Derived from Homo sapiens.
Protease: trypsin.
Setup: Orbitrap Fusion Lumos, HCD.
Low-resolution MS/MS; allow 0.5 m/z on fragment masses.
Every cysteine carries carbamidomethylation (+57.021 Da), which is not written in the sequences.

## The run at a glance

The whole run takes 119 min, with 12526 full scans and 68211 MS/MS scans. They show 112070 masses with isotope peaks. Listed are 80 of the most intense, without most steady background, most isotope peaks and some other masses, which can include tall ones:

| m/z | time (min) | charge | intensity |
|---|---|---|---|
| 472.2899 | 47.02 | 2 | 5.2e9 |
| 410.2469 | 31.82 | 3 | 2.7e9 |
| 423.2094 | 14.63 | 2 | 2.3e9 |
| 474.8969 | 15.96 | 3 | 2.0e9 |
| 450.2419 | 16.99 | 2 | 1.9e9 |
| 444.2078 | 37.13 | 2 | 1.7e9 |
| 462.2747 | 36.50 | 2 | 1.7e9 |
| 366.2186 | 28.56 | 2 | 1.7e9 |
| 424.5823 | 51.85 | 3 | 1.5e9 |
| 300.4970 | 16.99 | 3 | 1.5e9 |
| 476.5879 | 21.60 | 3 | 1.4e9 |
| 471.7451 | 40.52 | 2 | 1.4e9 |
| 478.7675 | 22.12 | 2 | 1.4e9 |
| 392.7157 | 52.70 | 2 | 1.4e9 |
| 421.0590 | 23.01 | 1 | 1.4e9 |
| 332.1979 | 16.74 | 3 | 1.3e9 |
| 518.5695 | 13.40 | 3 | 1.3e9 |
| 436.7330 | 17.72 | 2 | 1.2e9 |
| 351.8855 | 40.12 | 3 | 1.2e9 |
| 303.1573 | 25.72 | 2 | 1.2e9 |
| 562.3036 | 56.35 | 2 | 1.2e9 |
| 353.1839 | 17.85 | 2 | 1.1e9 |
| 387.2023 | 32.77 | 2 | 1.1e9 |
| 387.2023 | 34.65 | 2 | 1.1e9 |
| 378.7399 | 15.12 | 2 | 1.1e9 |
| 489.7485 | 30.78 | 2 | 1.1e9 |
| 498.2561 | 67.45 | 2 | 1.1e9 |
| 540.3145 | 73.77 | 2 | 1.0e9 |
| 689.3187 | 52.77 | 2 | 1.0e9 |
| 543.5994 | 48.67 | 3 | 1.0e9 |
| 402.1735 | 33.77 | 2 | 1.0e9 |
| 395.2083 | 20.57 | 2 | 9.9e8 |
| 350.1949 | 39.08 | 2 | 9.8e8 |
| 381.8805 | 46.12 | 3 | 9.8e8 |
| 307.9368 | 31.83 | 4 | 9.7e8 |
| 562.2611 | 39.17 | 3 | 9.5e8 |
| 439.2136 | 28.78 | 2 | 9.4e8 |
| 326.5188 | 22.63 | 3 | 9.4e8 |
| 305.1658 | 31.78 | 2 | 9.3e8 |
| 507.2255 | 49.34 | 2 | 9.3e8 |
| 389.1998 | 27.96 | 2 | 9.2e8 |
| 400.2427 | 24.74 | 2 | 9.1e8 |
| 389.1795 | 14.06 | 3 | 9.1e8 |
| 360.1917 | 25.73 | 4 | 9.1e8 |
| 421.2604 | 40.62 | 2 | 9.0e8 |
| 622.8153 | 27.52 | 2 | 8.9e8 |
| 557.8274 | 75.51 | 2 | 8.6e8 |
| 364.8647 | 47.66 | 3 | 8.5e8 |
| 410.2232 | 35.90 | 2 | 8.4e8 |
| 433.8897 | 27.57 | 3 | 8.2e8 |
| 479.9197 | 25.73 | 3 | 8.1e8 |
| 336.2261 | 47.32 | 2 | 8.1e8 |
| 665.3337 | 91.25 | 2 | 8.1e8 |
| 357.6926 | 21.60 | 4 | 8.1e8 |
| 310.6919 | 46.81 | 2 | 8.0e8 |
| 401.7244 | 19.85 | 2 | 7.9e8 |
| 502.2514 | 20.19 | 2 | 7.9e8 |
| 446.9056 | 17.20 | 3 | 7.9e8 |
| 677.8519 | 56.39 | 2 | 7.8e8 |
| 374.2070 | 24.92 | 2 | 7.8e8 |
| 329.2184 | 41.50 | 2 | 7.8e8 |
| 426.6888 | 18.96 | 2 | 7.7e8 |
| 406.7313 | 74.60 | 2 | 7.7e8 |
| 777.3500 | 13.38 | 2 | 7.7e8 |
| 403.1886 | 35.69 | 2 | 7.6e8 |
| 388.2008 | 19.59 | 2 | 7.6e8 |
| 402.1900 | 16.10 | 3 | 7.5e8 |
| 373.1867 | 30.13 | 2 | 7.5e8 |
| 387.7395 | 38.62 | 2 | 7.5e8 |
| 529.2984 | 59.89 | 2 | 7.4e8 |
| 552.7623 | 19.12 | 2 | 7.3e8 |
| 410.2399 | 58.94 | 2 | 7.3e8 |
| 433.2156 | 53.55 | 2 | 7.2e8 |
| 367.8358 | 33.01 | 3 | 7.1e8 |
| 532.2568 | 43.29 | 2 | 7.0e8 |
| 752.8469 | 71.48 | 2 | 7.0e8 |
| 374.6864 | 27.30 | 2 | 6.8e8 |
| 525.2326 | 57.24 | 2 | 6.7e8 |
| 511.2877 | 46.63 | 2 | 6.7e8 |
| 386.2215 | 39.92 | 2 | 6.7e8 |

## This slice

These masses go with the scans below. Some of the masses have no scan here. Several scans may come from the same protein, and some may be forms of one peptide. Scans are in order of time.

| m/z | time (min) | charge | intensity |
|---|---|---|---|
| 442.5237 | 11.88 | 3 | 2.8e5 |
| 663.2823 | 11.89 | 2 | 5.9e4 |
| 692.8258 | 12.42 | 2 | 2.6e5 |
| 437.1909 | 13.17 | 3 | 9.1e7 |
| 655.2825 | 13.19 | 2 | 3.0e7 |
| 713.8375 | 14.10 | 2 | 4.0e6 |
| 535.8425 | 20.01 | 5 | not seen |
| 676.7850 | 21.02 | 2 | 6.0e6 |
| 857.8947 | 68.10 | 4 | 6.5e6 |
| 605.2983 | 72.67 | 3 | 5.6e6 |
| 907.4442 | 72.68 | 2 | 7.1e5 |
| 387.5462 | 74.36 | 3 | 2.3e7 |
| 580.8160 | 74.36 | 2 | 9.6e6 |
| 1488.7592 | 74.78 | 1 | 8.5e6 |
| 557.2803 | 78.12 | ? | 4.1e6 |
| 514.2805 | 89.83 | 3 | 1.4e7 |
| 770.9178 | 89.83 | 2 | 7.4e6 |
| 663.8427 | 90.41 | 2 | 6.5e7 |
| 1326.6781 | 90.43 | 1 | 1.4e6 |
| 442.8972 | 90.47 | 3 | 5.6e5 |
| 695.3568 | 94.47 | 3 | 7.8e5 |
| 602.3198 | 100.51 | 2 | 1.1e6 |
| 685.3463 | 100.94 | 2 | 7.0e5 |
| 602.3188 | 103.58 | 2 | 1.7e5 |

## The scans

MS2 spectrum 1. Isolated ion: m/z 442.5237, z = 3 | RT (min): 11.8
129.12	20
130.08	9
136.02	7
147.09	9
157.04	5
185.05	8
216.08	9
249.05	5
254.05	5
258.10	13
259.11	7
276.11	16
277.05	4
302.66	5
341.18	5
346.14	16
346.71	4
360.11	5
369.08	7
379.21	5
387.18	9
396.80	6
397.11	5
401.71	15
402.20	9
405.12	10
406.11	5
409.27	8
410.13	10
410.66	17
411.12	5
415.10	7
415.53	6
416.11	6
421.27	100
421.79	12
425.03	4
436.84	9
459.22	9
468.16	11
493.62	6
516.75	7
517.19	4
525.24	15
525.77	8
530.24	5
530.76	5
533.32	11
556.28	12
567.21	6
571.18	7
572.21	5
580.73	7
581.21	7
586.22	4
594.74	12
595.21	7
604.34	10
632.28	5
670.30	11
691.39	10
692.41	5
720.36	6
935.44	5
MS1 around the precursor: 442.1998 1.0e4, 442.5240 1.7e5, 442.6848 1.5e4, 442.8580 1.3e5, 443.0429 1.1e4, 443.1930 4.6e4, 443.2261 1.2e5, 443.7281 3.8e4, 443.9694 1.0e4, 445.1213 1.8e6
Plausible peptides:
#1 M(ox)ENDESAKEEK: 0.99
From: Myelin expression factor 2 (MYEF2, Q9P2K5)
Explained peaks: 129.12 is y1-H2O+, 147.09 is y1+, 249.05 is a2+, 258.10 is y2-H2O+, 276.11 is y2+, 302.66 is y5++, 346.14 is y6++, 387.18 is y3-H2O+, 397.11 is b7++, 401.71 is y7-H2O++, 405.12 is y3+, 410.66 is y7++, 436.84 is precursor-H2O+++, 459.22 is y8-H2O++, 468.16 is y8++, 525.24 is y9++, 533.32 is y4+, 604.34 is y5+, 691.39 is y6+, 692.41 is y6+ isotope, 935.44 is y8+

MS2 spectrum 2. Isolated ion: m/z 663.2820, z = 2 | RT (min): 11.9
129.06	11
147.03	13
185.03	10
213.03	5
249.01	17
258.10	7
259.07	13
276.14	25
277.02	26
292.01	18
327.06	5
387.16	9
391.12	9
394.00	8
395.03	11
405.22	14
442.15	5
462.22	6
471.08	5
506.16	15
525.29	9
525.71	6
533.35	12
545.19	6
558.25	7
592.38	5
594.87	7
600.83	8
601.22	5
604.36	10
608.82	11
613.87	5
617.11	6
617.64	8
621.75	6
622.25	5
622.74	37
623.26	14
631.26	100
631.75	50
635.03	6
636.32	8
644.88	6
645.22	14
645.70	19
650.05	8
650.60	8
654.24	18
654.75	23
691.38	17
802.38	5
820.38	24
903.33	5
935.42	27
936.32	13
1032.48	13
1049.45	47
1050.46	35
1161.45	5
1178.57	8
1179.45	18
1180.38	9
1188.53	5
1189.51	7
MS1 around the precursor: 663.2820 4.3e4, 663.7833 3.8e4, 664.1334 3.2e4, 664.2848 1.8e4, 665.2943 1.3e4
Same neutral mass as scan 1, in a different charge state and at about the same time. Recurring here: that scan's y1+, y2+, y3+, y4+, y5+, y6+, y8+ and y9++.
Plausible peptides:
#1 M(ox)ENDESAKEEK: 0.99
From: Myelin expression factor 2 (MYEF2, Q9P2K5)
Explained peaks: 129.06 is y1-H2O+, 147.03 is y1+, 249.01 is a2+, 258.10 is y2-H2O+, 259.07 is b2-H2O+ or y2-NH3+, 276.14 is y2+, 277.02 is b2+, 387.16 is y3-H2O+, 391.12 is b3+, 405.22 is y3+, 506.16 is b4+, 525.29 is y9++, 533.35 is y4+, 604.36 is y5+, 617.11 is b5-H2O+, 654.24 is precursor-H2O++, 691.38 is y6+, 802.38 is y7-H2O+, 820.38 is y7+, 903.33 is b8-H2O+, 935.42 is y8+, 936.32 is y8+ isotope, 1032.48 is y9-NH3+ or b9-H2O+, 1049.45 is y9+, 1178.57 is y10+, 1179.45 is b10+, 1180.38 is b10+ isotope

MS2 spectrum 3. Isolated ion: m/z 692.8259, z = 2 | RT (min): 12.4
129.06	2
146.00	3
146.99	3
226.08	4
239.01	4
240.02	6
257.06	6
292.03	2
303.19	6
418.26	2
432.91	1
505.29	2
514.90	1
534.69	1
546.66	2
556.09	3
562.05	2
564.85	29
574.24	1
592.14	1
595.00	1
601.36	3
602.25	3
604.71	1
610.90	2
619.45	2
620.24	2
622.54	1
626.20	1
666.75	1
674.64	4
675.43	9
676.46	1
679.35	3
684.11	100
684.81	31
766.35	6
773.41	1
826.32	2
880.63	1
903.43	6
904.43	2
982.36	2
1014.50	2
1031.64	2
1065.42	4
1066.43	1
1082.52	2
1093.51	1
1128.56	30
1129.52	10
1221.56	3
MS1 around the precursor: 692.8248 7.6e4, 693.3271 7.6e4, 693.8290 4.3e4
Plausible peptides:
#1 QQPQHSSSSN(deam)GVK: 0.99
From: Myelin expression factor 2 (MYEF2, Q9P2K5)
Explained peaks: 129.06 is y1-H2O+, 239.01 is b2-H2O+, 240.02 is b2-NH3+, 257.06 is b2+, 303.19 is y3+, 418.26 is y4+, 505.29 is y5+, 564.85 is y11++, 601.36 is b5-H2O+, 602.25 is b5-NH3+, 619.45 is b5+, 679.35 is y7+, 684.11 is precursor-H2O++, 766.35 is y8+, 903.43 is y9+, 904.43 is y9+ isotope, 1065.42 is b10-NH3+, 1066.43 is b10-NH3+ isotope, 1128.56 is y11+, 1129.52 is y11+ isotope, 1221.56 is b12-NH3+

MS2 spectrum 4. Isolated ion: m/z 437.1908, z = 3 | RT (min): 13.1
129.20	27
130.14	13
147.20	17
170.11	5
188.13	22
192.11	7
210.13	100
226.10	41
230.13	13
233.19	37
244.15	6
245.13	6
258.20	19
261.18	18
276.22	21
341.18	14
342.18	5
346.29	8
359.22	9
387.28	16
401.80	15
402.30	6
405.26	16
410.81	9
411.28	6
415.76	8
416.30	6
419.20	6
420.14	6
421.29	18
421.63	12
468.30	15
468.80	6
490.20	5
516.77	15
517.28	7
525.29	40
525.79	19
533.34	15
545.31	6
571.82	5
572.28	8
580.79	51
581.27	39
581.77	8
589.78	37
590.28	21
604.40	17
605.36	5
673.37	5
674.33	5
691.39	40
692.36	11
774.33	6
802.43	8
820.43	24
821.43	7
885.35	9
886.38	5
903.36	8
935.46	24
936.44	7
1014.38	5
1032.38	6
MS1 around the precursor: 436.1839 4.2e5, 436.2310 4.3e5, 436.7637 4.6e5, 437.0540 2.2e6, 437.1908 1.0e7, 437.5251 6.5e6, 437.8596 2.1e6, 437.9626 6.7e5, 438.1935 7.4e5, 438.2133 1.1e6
Against scan 1, the neutral mass is about 16.00 Da lighter. Shared peaks include that scan's y4+, y5+, y6+, y6++, y7++, y8+, y8++ and y9++.
Plausible peptides:
#1 MENDESAKEEK: 0.99
From: Myelin expression factor 2 (MYEF2, Q9P2K5)
Explained peaks: 129.20 is y1-H2O+, 147.20 is y1+, 188.13 is b3++, 233.19 is a2+, 258.20 is y2-H2O+, 261.18 is b2+, 276.22 is y2+, 346.29 is y6++, 387.28 is y3-H2O+, 401.80 is y7-H2O++, 405.26 is y3+, 410.81 is y7++, 468.30 is y8++, 490.20 is b4+, 525.29 is y9++, 533.34 is y4+, 580.79 is y10-H2O++, 589.78 is y10++, 604.40 is y5+, 605.36 is y5+ isotope, 673.37 is y6-H2O+, 691.39 is y6+, 692.36 is y6+ isotope, 802.43 is y7-H2O+, 820.43 is y7+, 821.43 is y7+ isotope, 935.46 is y8+, 936.44 is y8+ isotope

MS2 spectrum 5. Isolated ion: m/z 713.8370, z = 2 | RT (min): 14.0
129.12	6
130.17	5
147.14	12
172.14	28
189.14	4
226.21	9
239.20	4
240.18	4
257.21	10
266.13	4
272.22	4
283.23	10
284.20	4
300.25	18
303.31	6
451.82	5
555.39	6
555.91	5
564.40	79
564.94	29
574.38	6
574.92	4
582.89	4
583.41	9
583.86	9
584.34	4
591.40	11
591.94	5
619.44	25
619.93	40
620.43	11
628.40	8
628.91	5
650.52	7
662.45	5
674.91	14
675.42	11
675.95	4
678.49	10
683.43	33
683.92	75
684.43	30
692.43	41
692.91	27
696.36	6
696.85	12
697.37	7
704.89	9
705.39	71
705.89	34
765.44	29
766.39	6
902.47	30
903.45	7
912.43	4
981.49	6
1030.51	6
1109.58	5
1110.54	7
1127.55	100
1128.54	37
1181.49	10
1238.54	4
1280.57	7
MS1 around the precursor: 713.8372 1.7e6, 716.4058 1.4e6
Plausible peptides:
#1 (carb)-QQPQHSSSSNGVK: 0.90
From: Myelin expression factor 2 (MYEF2, Q9P2K5)
Explained peaks: 129.12 is y1-H2O+, 147.14 is y1+, 172.14 is b1+, 272.22 is a2+, 283.23 is b2-NH3+, 300.25 is b2+, 303.31 is y3+, 451.82 is y9++, 555.39 is y11-H2O++, 564.40 is y11++, 574.38 is y6-NH3+, 591.40 is y6+, 619.44 is y12-H2O++, 628.40 is y12++, 662.45 is b5+, 678.49 is y7+, 704.89 is precursor-H2O++, 765.44 is y8+, 766.39 is y8+ isotope, 902.47 is y9+, 903.45 is y9+ isotope, 1030.51 is y10+, 1109.58 is y11-H2O+, 1110.54 is y11-NH3+, 1127.55 is y11+, 1128.54 is y11+ isotope, 1181.49 is b11+, 1238.54 is y12-NH3+, 1280.57 is b12+

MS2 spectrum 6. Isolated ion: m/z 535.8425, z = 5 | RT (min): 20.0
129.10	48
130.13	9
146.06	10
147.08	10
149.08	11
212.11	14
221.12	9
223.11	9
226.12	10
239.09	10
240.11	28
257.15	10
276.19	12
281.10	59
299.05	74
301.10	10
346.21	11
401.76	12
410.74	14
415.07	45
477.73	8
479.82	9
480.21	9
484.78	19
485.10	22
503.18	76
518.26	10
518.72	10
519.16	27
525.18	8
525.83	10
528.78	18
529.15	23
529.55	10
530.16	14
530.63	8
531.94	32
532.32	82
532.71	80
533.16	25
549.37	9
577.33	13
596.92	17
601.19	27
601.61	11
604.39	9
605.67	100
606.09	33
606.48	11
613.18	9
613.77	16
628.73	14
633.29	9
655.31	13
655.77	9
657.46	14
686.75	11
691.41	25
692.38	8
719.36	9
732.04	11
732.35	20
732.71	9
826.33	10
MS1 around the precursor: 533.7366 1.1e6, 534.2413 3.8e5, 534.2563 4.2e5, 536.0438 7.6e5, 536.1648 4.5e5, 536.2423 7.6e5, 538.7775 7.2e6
Relative to scan 4, the neutral mass is about 1365.63 Da heavier. Recurring here: that scan's y1+, y2+, y5+ and y6+.
Plausible peptides:
#1 QQPQHSSSSN(deam)GVKMENDESAKEEK: 0.75
From: Myelin expression factor 2 (MYEF2, Q9P2K5), if the peptide is right
Explained peaks: 129.10 is y1-H2O+ or b2++, 147.08 is y1+, 239.09 is b2-H2O+, 240.11 is b2-NH3+, 257.15 is b2+, 276.19 is y2+, 531.94 is y14+++, 604.39 is y5+, 691.41 is y6+, 692.38 is y6+ isotope, 719.36 is y12++

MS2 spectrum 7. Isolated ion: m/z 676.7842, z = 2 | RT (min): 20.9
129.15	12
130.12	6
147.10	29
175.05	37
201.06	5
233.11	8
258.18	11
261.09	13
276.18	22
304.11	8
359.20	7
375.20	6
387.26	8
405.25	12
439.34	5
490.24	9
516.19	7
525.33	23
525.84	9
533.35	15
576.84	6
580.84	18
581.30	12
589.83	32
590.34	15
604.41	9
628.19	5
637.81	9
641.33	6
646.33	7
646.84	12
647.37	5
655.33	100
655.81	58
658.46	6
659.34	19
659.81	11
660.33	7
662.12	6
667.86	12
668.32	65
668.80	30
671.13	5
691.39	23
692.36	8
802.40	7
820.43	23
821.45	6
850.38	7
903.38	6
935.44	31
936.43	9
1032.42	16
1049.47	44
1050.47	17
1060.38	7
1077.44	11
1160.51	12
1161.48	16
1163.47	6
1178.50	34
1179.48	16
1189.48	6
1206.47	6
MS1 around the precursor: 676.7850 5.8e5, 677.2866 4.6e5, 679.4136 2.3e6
Against scan 4, the neutral mass is about 43.00 Da heavier. Shared peaks include that scan's y3+, y4+, y5+, y6+, y7+, y8+, y9++ and y10++. Shifted by that mass: scan 4's b2+ to 304.11.
Plausible peptides:
#1 (carb)-MENDESAKEEK: 0.90
From: Myelin expression factor 2 (MYEF2, Q9P2K5)
Explained peaks: 129.15 is y1-H2O+, 147.10 is y1+ or a1+, 175.05 is b1+, 258.18 is y2-H2O+, 276.18 is y2+, 304.11 is b2+, 387.26 is y3-H2O+, 405.25 is y3+, 516.19 is b4-NH3+, 525.33 is y9++, 533.35 is y4+, 580.84 is y10-H2O++, 589.83 is y10++, 604.41 is y5+, 662.12 is b5+, 667.86 is precursor-H2O++, 691.39 is y6+, 692.36 is y6+ isotope, 820.43 is y7+, 821.45 is y7+ isotope, 935.44 is y8+, 936.43 is y8+ isotope, 1032.42 is y9-NH3+, 1049.47 is y9+, 1050.47 is y9+ isotope, 1060.38 is b9-NH3+, 1077.44 is b9+, 1160.51 is y10-H2O+, 1161.48 is y10-NH3+, 1178.50 is y10+, 1179.48 is y10+ isotope, 1189.48 is b10-NH3+, 1206.47 is b10+

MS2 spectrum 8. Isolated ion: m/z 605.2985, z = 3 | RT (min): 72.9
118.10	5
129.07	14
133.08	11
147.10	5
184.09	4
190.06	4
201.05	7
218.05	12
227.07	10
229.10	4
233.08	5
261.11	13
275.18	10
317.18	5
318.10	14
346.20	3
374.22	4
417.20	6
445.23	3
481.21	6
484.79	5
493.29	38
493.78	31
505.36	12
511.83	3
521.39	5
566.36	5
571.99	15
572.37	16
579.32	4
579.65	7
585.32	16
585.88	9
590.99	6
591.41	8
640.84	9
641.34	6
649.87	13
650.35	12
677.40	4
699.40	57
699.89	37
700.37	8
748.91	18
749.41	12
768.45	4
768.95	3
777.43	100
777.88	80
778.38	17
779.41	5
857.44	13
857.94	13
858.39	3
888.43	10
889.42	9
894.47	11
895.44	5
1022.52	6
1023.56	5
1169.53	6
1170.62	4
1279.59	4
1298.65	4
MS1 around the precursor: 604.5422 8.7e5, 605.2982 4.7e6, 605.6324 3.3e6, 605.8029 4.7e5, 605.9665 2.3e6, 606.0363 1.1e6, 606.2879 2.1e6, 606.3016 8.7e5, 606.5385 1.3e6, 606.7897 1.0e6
Plausible peptides:
#1 (carb)-GCGVVEFKDEEFVKK: 0.85
From: Myelin expression factor 2 (MYEF2, Q9P2K5)
Explained peaks: 129.07 is y1-H2O+, 147.10 is y1+, 233.08 is a2+, 261.11 is b2+, 275.18 is y2+, 318.10 is b3+, 374.22 is y3+, 417.20 is b4+, 493.78 is y12-H2O+++, 511.83 is y8++, 521.39 is y4+, 572.37 is y14+++, 585.32 is y9++, 640.84 is y10-H2O++, 649.87 is y10++, 650.35 is y5+, 699.40 is y11++, 748.91 is y12++, 768.45 is y13-H2O++, 777.43 is y13++, 857.44 is y14++, 894.47 is y7+, 895.44 is y7+ isotope, 1022.52 is y8+, 1023.56 is y8+ isotope, 1169.53 is y9+, 1170.62 is y9+ isotope, 1298.65 is y10+

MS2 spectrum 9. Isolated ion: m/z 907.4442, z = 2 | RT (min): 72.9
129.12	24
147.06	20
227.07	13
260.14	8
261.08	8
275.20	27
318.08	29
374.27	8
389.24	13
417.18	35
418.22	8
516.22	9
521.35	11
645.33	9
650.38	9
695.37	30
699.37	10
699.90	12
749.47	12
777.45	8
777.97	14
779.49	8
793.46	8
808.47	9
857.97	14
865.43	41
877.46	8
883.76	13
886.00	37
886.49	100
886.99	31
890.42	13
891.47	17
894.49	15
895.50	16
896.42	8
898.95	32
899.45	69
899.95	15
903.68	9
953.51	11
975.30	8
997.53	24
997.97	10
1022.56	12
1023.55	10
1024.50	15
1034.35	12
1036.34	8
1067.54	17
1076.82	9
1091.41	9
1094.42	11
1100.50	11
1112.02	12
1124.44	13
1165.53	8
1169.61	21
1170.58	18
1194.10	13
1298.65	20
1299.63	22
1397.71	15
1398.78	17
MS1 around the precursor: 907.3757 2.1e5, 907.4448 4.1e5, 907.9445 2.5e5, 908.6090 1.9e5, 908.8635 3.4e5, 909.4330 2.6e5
Same neutral mass as scan 8, at another charge and at about the same time. The peaks in common include scan 8's y4+, y5+, y7+, y8+, y9+, y10+, y11++ and y13++.
Plausible peptides:
#1 (carb)-GCGVVEFKDEEFVKK: 0.90
From: Myelin expression factor 2 (MYEF2, Q9P2K5)
Explained peaks: 129.12 is y1-H2O+, 147.06 is y1+, 261.08 is b2+, 275.20 is y2+, 318.08 is b3+, 374.27 is y3+, 389.24 is a4+, 417.18 is b4+, 418.22 is b4+ isotope, 516.22 is b5+, 521.35 is y4+, 645.33 is b6+, 650.38 is y5+, 699.37 is y11++, 777.45 is y13++, 779.49 is y6+, 877.46 is y7-NH3+, 894.49 is y7+, 1022.56 is y8+, 1023.55 is y8+ isotope, 1169.61 is y9+, 1170.58 is y9+ isotope, 1298.65 is y10+, 1397.71 is y11+

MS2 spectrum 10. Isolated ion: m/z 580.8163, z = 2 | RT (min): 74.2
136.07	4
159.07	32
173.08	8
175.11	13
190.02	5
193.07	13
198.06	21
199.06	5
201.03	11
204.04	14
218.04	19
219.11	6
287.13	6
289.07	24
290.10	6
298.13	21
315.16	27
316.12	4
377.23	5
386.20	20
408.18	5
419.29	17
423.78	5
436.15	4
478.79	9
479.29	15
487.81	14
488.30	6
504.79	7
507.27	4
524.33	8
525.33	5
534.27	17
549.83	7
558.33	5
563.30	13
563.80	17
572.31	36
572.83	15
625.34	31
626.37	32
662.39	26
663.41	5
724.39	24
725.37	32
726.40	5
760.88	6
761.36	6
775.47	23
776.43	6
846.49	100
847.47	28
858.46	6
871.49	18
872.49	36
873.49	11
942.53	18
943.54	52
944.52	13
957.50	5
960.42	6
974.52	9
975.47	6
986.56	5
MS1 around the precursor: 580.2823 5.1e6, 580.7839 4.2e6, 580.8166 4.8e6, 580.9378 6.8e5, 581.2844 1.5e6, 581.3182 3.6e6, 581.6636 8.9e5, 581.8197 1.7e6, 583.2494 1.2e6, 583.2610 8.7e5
Plausible peptides:
#1 WQAIKDLMR: 0.99
From: Myelin expression factor 2 (MYEF2, Q9P2K5)
Explained peaks: 175.11 is y1+, 287.13 is a2+, 289.07 is y2-NH3+, 298.13 is b2-NH3+, 315.16 is b2+, 386.20 is b3+, 419.29 is y3+, 423.78 is y7++, 478.79 is y8-H2O++, 487.81 is y8++, 534.27 is y4+, 662.39 is y5+, 663.41 is y5+ isotope, 724.39 is b6-H2O+, 725.37 is b6-NH3+, 726.40 is b6-NH3+ isotope, 775.47 is y6+, 776.43 is y6+ isotope, 846.49 is y7+, 847.47 is y7+ isotope, 957.50 is y8-NH3+, 974.52 is y8+, 975.47 is y8+ isotope, 986.56 is b8+

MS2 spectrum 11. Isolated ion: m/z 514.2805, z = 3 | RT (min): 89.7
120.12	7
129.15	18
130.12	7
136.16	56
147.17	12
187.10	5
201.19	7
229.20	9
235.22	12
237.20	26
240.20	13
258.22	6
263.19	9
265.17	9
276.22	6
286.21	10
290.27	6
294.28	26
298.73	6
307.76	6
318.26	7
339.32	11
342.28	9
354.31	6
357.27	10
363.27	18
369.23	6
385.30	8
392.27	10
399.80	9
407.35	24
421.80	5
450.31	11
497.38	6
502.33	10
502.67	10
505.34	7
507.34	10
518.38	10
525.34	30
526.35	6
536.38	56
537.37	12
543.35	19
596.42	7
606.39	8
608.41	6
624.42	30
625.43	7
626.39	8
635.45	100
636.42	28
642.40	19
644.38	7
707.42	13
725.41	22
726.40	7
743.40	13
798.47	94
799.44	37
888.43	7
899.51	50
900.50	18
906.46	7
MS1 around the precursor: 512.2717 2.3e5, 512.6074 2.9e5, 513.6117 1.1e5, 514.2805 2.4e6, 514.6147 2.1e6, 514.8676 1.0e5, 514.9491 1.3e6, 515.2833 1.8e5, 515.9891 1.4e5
Plausible peptides:
#1 EKVGEVTYVELFK: 0.98
From: Myelin expression factor 2 (MYEF2, Q9P2K5)
Explained peaks: 120.12 is imm. F, 129.15 is y1-H2O+, 136.16 is imm. Y, 147.17 is y1+, 240.20 is b2-H2O+, 258.22 is b2+, 276.22 is y2-H2O+, 294.28 is y2+, 318.26 is y5++, 339.32 is b3-H2O+, 357.27 is b3+, 363.27 is b7-H2O++, 399.80 is y6++, 407.35 is y3+, 450.31 is y7++, 518.38 is y4-H2O+, 525.34 is b5-H2O+, 536.38 is y4+, 537.37 is y4+ isotope, 543.35 is b5+, 624.42 is b11++ or b6-H2O+, 635.45 is y5+, 636.42 is y5+ isotope, 642.40 is b6+ or y11++, 725.41 is b7-H2O+, 743.40 is b7+, 798.47 is y6+, 799.44 is y6+ isotope, 888.43 is b8-H2O+, 899.51 is y7+, 900.50 is y7+ isotope, 906.46 is b8+

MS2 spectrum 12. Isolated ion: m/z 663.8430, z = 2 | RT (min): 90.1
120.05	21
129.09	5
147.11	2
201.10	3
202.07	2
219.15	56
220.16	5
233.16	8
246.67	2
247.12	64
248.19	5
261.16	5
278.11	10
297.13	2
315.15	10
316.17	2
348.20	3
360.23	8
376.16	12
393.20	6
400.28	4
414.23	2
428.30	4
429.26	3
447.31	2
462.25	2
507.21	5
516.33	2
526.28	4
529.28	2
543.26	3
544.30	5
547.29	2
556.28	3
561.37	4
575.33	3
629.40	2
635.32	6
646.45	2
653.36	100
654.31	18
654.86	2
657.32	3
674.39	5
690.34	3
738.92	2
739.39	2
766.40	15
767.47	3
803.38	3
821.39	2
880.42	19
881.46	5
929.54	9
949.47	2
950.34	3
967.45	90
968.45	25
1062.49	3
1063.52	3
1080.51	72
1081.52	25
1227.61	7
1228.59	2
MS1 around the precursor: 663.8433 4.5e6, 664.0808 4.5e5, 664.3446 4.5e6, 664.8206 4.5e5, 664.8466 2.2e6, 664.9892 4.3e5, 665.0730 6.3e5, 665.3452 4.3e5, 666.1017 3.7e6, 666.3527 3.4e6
Plausible peptides:
#1 VFISNIPYDMK: 0.99
From: Myelin expression factor 2 (MYEF2, Q9P2K5)
Explained peaks: 120.05 is imm. F, 129.09 is y1-H2O+, 147.11 is y1+, 219.15 is a2+, 247.12 is b2+, 261.16 is y2-NH3+, 278.11 is y2+, 360.23 is b3+, 376.16 is y3-NH3+, 393.20 is y3+, 447.31 is b4+, 543.26 is b5-H2O+, 544.30 is b5-NH3+, 556.28 is y4+, 561.37 is b5+, 635.32 is y5-H2O+, 646.45 is a6+, 653.36 is y5+, 654.31 is y5+ isotope, 654.86 is precursor-H2O++, 657.32 is b6-NH3+, 674.39 is b6+, 766.40 is y6+, 767.47 is y6+ isotope, 880.42 is y7+, 881.46 is y7+ isotope, 949.47 is y8-H2O+, 950.34 is y8-NH3+, 967.45 is y8+, 968.45 is y8+ isotope, 1062.49 is y9-H2O+, 1063.52 is y9-NH3+, 1080.51 is y9+, 1081.52 is y9+ isotope, 1227.61 is y10+, 1228.59 is y10+ isotope

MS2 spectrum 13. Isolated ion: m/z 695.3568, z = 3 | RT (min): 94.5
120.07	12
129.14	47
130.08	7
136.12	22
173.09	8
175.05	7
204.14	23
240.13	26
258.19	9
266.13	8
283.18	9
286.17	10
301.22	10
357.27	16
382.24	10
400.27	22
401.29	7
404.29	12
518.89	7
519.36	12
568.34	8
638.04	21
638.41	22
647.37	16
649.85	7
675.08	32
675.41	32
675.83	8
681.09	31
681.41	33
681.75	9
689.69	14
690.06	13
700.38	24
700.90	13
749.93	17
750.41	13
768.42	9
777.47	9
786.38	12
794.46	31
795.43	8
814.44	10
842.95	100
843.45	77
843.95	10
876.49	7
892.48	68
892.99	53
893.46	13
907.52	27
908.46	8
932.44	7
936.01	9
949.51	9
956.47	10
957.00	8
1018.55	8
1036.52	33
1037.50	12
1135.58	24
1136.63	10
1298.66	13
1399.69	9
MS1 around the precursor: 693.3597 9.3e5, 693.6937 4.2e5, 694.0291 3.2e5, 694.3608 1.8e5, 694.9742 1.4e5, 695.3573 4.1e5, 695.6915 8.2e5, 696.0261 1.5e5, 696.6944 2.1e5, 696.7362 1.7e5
Plausible peptides:
#1 (carb)-EKVGEVTYVELFKDAEGK: 0.80
From: Myelin expression factor 2 (MYEF2, Q9P2K5), if the peptide is right
Explained peaks: 120.07 is imm. F, 129.14 is y1-H2O+, 136.12 is imm. Y, 173.09 is b1+, 204.14 is y2+, 283.18 is b2-H2O+, 301.22 is b2+, 382.24 is b3-H2O+, 400.27 is b3+, 401.29 is b3+ isotope, 404.29 is y4+, 518.89 is y9++, 519.36 is y5+, 568.34 is y10++ or b5-H2O+, 638.41 is y17+++, 647.37 is y6+, 649.85 is y11++, 689.69 is precursor-H2O+++, 700.38 is y12++, 749.93 is y13++, 768.42 is b7-H2O+, 777.47 is y7-NH3+, 786.38 is b7+, 794.46 is y7+, 795.43 is y7+ isotope, 814.44 is y14++, 842.95 is y15++, 876.49 is b15++, 892.48 is y16++, 907.52 is y8+, 908.46 is y8+ isotope, 949.51 is b8+, 956.47 is y17++, 1018.55 is y9-H2O+, 1036.52 is y9+, 1037.50 is y9+ isotope, 1135.58 is y10+, 1136.63 is y10+ isotope, 1298.66 is y11+, 1399.69 is y12+

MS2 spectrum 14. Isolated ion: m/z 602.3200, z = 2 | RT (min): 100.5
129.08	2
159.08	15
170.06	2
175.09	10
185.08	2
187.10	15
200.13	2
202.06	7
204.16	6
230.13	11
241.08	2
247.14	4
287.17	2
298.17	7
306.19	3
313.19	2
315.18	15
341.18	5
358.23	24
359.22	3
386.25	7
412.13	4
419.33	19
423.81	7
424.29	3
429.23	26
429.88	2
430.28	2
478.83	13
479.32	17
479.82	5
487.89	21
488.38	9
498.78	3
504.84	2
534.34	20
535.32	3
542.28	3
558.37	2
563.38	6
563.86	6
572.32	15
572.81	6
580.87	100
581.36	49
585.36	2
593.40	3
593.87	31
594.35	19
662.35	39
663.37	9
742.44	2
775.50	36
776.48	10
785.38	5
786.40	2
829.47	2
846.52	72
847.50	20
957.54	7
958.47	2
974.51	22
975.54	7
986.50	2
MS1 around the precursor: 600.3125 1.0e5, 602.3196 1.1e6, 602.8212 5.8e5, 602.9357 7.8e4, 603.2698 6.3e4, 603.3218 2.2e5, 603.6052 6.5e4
Relative to scan 10, this peptide measures about 43.01 Da heavier. Shared peaks include that scan's y3+, y4+, y5+, y6+, y7+, y7++, y8+ and y8++. Moved by the same mass: scan 10's b2+ to 358.23, b3+ to 429.23.
Plausible peptides:
#1 (carb)-WQAIKDLMR: 0.85
From: Myelin expression factor 2 (MYEF2, Q9P2K5)
Explained peaks: 159.08 is imm. W, 175.09 is y1+, 202.06 is a1+, 230.13 is b1+, 306.19 is y2+, 341.18 is b2-NH3+, 358.23 is b2+, 359.22 is b2+ isotope, 412.13 is b3-NH3+, 419.33 is y3+, 423.81 is y7++, 429.23 is b3+, 478.83 is y8-H2O++, 487.89 is y8++, 534.34 is y4+, 535.32 is y4+ isotope, 542.28 is b4+, 593.40 is precursor-H2O++, 662.35 is y5+, 663.37 is y5+ isotope, 775.50 is y6+, 776.48 is y6+ isotope, 785.38 is b6+, 786.40 is b6+ isotope, 829.47 is y7-NH3+, 846.52 is y7+, 847.50 is y7+ isotope, 957.54 is y8-NH3+, 958.47 is y8-NH3+ isotope, 974.51 is y8+, 975.54 is y8+ isotope

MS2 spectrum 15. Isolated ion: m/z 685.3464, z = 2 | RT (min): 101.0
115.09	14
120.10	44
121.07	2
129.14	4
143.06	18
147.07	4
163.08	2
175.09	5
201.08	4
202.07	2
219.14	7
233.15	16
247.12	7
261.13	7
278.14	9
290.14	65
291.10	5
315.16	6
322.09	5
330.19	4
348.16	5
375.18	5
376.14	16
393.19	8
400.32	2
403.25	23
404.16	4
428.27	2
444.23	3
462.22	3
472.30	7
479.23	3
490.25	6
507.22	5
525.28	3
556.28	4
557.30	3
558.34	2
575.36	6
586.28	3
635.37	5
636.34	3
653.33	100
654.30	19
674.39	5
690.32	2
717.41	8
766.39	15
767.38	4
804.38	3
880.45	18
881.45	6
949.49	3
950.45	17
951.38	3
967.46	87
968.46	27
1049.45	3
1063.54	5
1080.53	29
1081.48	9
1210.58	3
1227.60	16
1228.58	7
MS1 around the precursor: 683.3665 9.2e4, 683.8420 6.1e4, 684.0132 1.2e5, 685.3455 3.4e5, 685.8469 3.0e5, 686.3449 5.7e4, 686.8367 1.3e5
Compared with scan 12, this peptide measures about 43.01 Da heavier. Recurring here: scan 12's y3+, y4+, y5+, y6+, y7+, y8+, y9+ and y10+. Shifted by that mass: scan 12's b2+ to 290.14, b3+ to 403.25, b4+ to 490.25, b6+ to 717.41.
Plausible peptides:
#1 (carb)-VFISNIPYDMK: 0.90
From: Myelin expression factor 2 (MYEF2, Q9P2K5)
Explained peaks: 115.09 is a1+, 120.10 is imm. F, 129.14 is y1-H2O+, 143.06 is b1+, 147.07 is y1+, 261.13 is y2-NH3+, 278.14 is y2+, 290.14 is b2+, 376.14 is y3-NH3+, 393.19 is y3+, 403.25 is b3+, 404.16 is b3+ isotope, 462.22 is a4+, 472.30 is b4-H2O+, 490.25 is b4+, 556.28 is y4+, 586.28 is b5-H2O+, 635.37 is y5-H2O+, 653.33 is y5+, 654.30 is y5+ isotope, 717.41 is b6+, 766.39 is y6+, 767.38 is y6+ isotope, 880.45 is y7+, 881.45 is y7+ isotope, 950.45 is y8-NH3+, 951.38 is y8-NH3+ isotope, 967.46 is y8+, 968.46 is y8+ isotope, 1063.54 is y9-NH3+, 1080.53 is y9+, 1081.48 is y9+ isotope, 1210.58 is y10-NH3+, 1227.60 is y10+, 1228.58 is y10+ isotope

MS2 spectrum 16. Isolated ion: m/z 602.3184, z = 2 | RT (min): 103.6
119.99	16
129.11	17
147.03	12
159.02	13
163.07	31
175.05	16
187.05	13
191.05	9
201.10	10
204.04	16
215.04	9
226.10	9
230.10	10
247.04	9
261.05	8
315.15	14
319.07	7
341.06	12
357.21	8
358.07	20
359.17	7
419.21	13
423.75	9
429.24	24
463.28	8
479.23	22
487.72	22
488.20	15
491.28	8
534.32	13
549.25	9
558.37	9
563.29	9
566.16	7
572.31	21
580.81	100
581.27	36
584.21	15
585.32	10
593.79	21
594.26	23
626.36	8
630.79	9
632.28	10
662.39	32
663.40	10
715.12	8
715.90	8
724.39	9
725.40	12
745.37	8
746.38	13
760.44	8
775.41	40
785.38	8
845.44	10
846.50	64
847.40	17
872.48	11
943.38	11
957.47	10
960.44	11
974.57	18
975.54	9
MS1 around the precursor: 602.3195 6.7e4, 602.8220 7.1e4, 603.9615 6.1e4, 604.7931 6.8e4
The same precursor as scan 14, but 3 min later. Shared peaks include scan 14's y1+, y3+, y4+, y5+, y6+, y7+, y7++ and y8+.
Plausible peptides:
#1 (carb)-WQAIKDLMR: 0.90
From: Myelin expression factor 2 (MYEF2, Q9P2K5)
Explained peaks: 159.02 is imm. W, 175.05 is y1+, 230.10 is b1+, 341.06 is b2-NH3+, 358.07 is b2+, 419.21 is y3+, 423.75 is y7++, 429.24 is b3+, 534.32 is y4+, 662.39 is y5+, 663.40 is y5+ isotope, 775.41 is y6+, 785.38 is b6+, 846.50 is y7+, 847.40 is y7+ isotope, 974.57 is y8+, 975.54 is y8+ isotope

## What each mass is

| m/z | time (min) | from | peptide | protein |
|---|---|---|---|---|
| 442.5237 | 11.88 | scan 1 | M(ox)ENDESAKEEK | MYEF2 |
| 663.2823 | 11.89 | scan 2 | M(ox)ENDESAKEEK | MYEF2 |
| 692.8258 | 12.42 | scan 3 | QQPQHSSSSN(deam)GVK | MYEF2 |
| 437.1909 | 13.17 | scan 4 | MENDESAKEEK | MYEF2 |
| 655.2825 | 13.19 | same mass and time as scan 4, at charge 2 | MENDESAKEEK | MYEF2 |
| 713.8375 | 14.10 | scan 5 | (carb)-QQPQHSSSSNGVK | MYEF2 |
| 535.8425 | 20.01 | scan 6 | QQPQHSSSSN(deam)GVKMENDESAKEEK (uncertain) | MYEF2, if the peptide is right |
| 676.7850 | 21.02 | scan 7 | (carb)-MENDESAKEEK | MYEF2 |
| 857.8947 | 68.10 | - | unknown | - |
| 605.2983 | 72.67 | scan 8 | (carb)-GCGVVEFKDEEFVKK | MYEF2 |
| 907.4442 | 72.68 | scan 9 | (carb)-GCGVVEFKDEEFVKK | MYEF2 |
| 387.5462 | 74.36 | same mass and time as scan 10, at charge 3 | WQAIKDLMR | MYEF2 |
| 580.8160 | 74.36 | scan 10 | WQAIKDLMR | MYEF2 |
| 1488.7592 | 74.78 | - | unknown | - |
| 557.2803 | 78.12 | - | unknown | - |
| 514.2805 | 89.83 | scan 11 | EKVGEVTYVELFK | MYEF2 |
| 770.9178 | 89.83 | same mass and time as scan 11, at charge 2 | EKVGEVTYVELFK | MYEF2 |
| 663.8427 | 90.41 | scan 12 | VFISNIPYDMK | MYEF2 |
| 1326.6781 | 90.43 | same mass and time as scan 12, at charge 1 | VFISNIPYDMK | MYEF2 |
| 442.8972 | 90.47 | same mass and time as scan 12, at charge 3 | VFISNIPYDMK | MYEF2 |
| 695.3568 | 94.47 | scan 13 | (carb)-EKVGEVTYVELFKDAEGK (uncertain) | MYEF2, if the peptide is right |
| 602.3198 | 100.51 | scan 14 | (carb)-WQAIKDLMR | MYEF2 |
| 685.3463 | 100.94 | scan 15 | (carb)-VFISNIPYDMK | MYEF2 |
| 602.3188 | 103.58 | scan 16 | (carb)-WQAIKDLMR | MYEF2 |

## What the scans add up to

- Scans 1, 2, 3, 4, 5, 7, 8, 9, 10, 11, 12, 14, 15 and 16: 6 peptides of Myelin expression factor 2 (MYEF2, Q9P2K5). These scans cover residues 41-64, 102-134 and 142-156 of its 600 residues. Scans 6 and 13 may belong here too.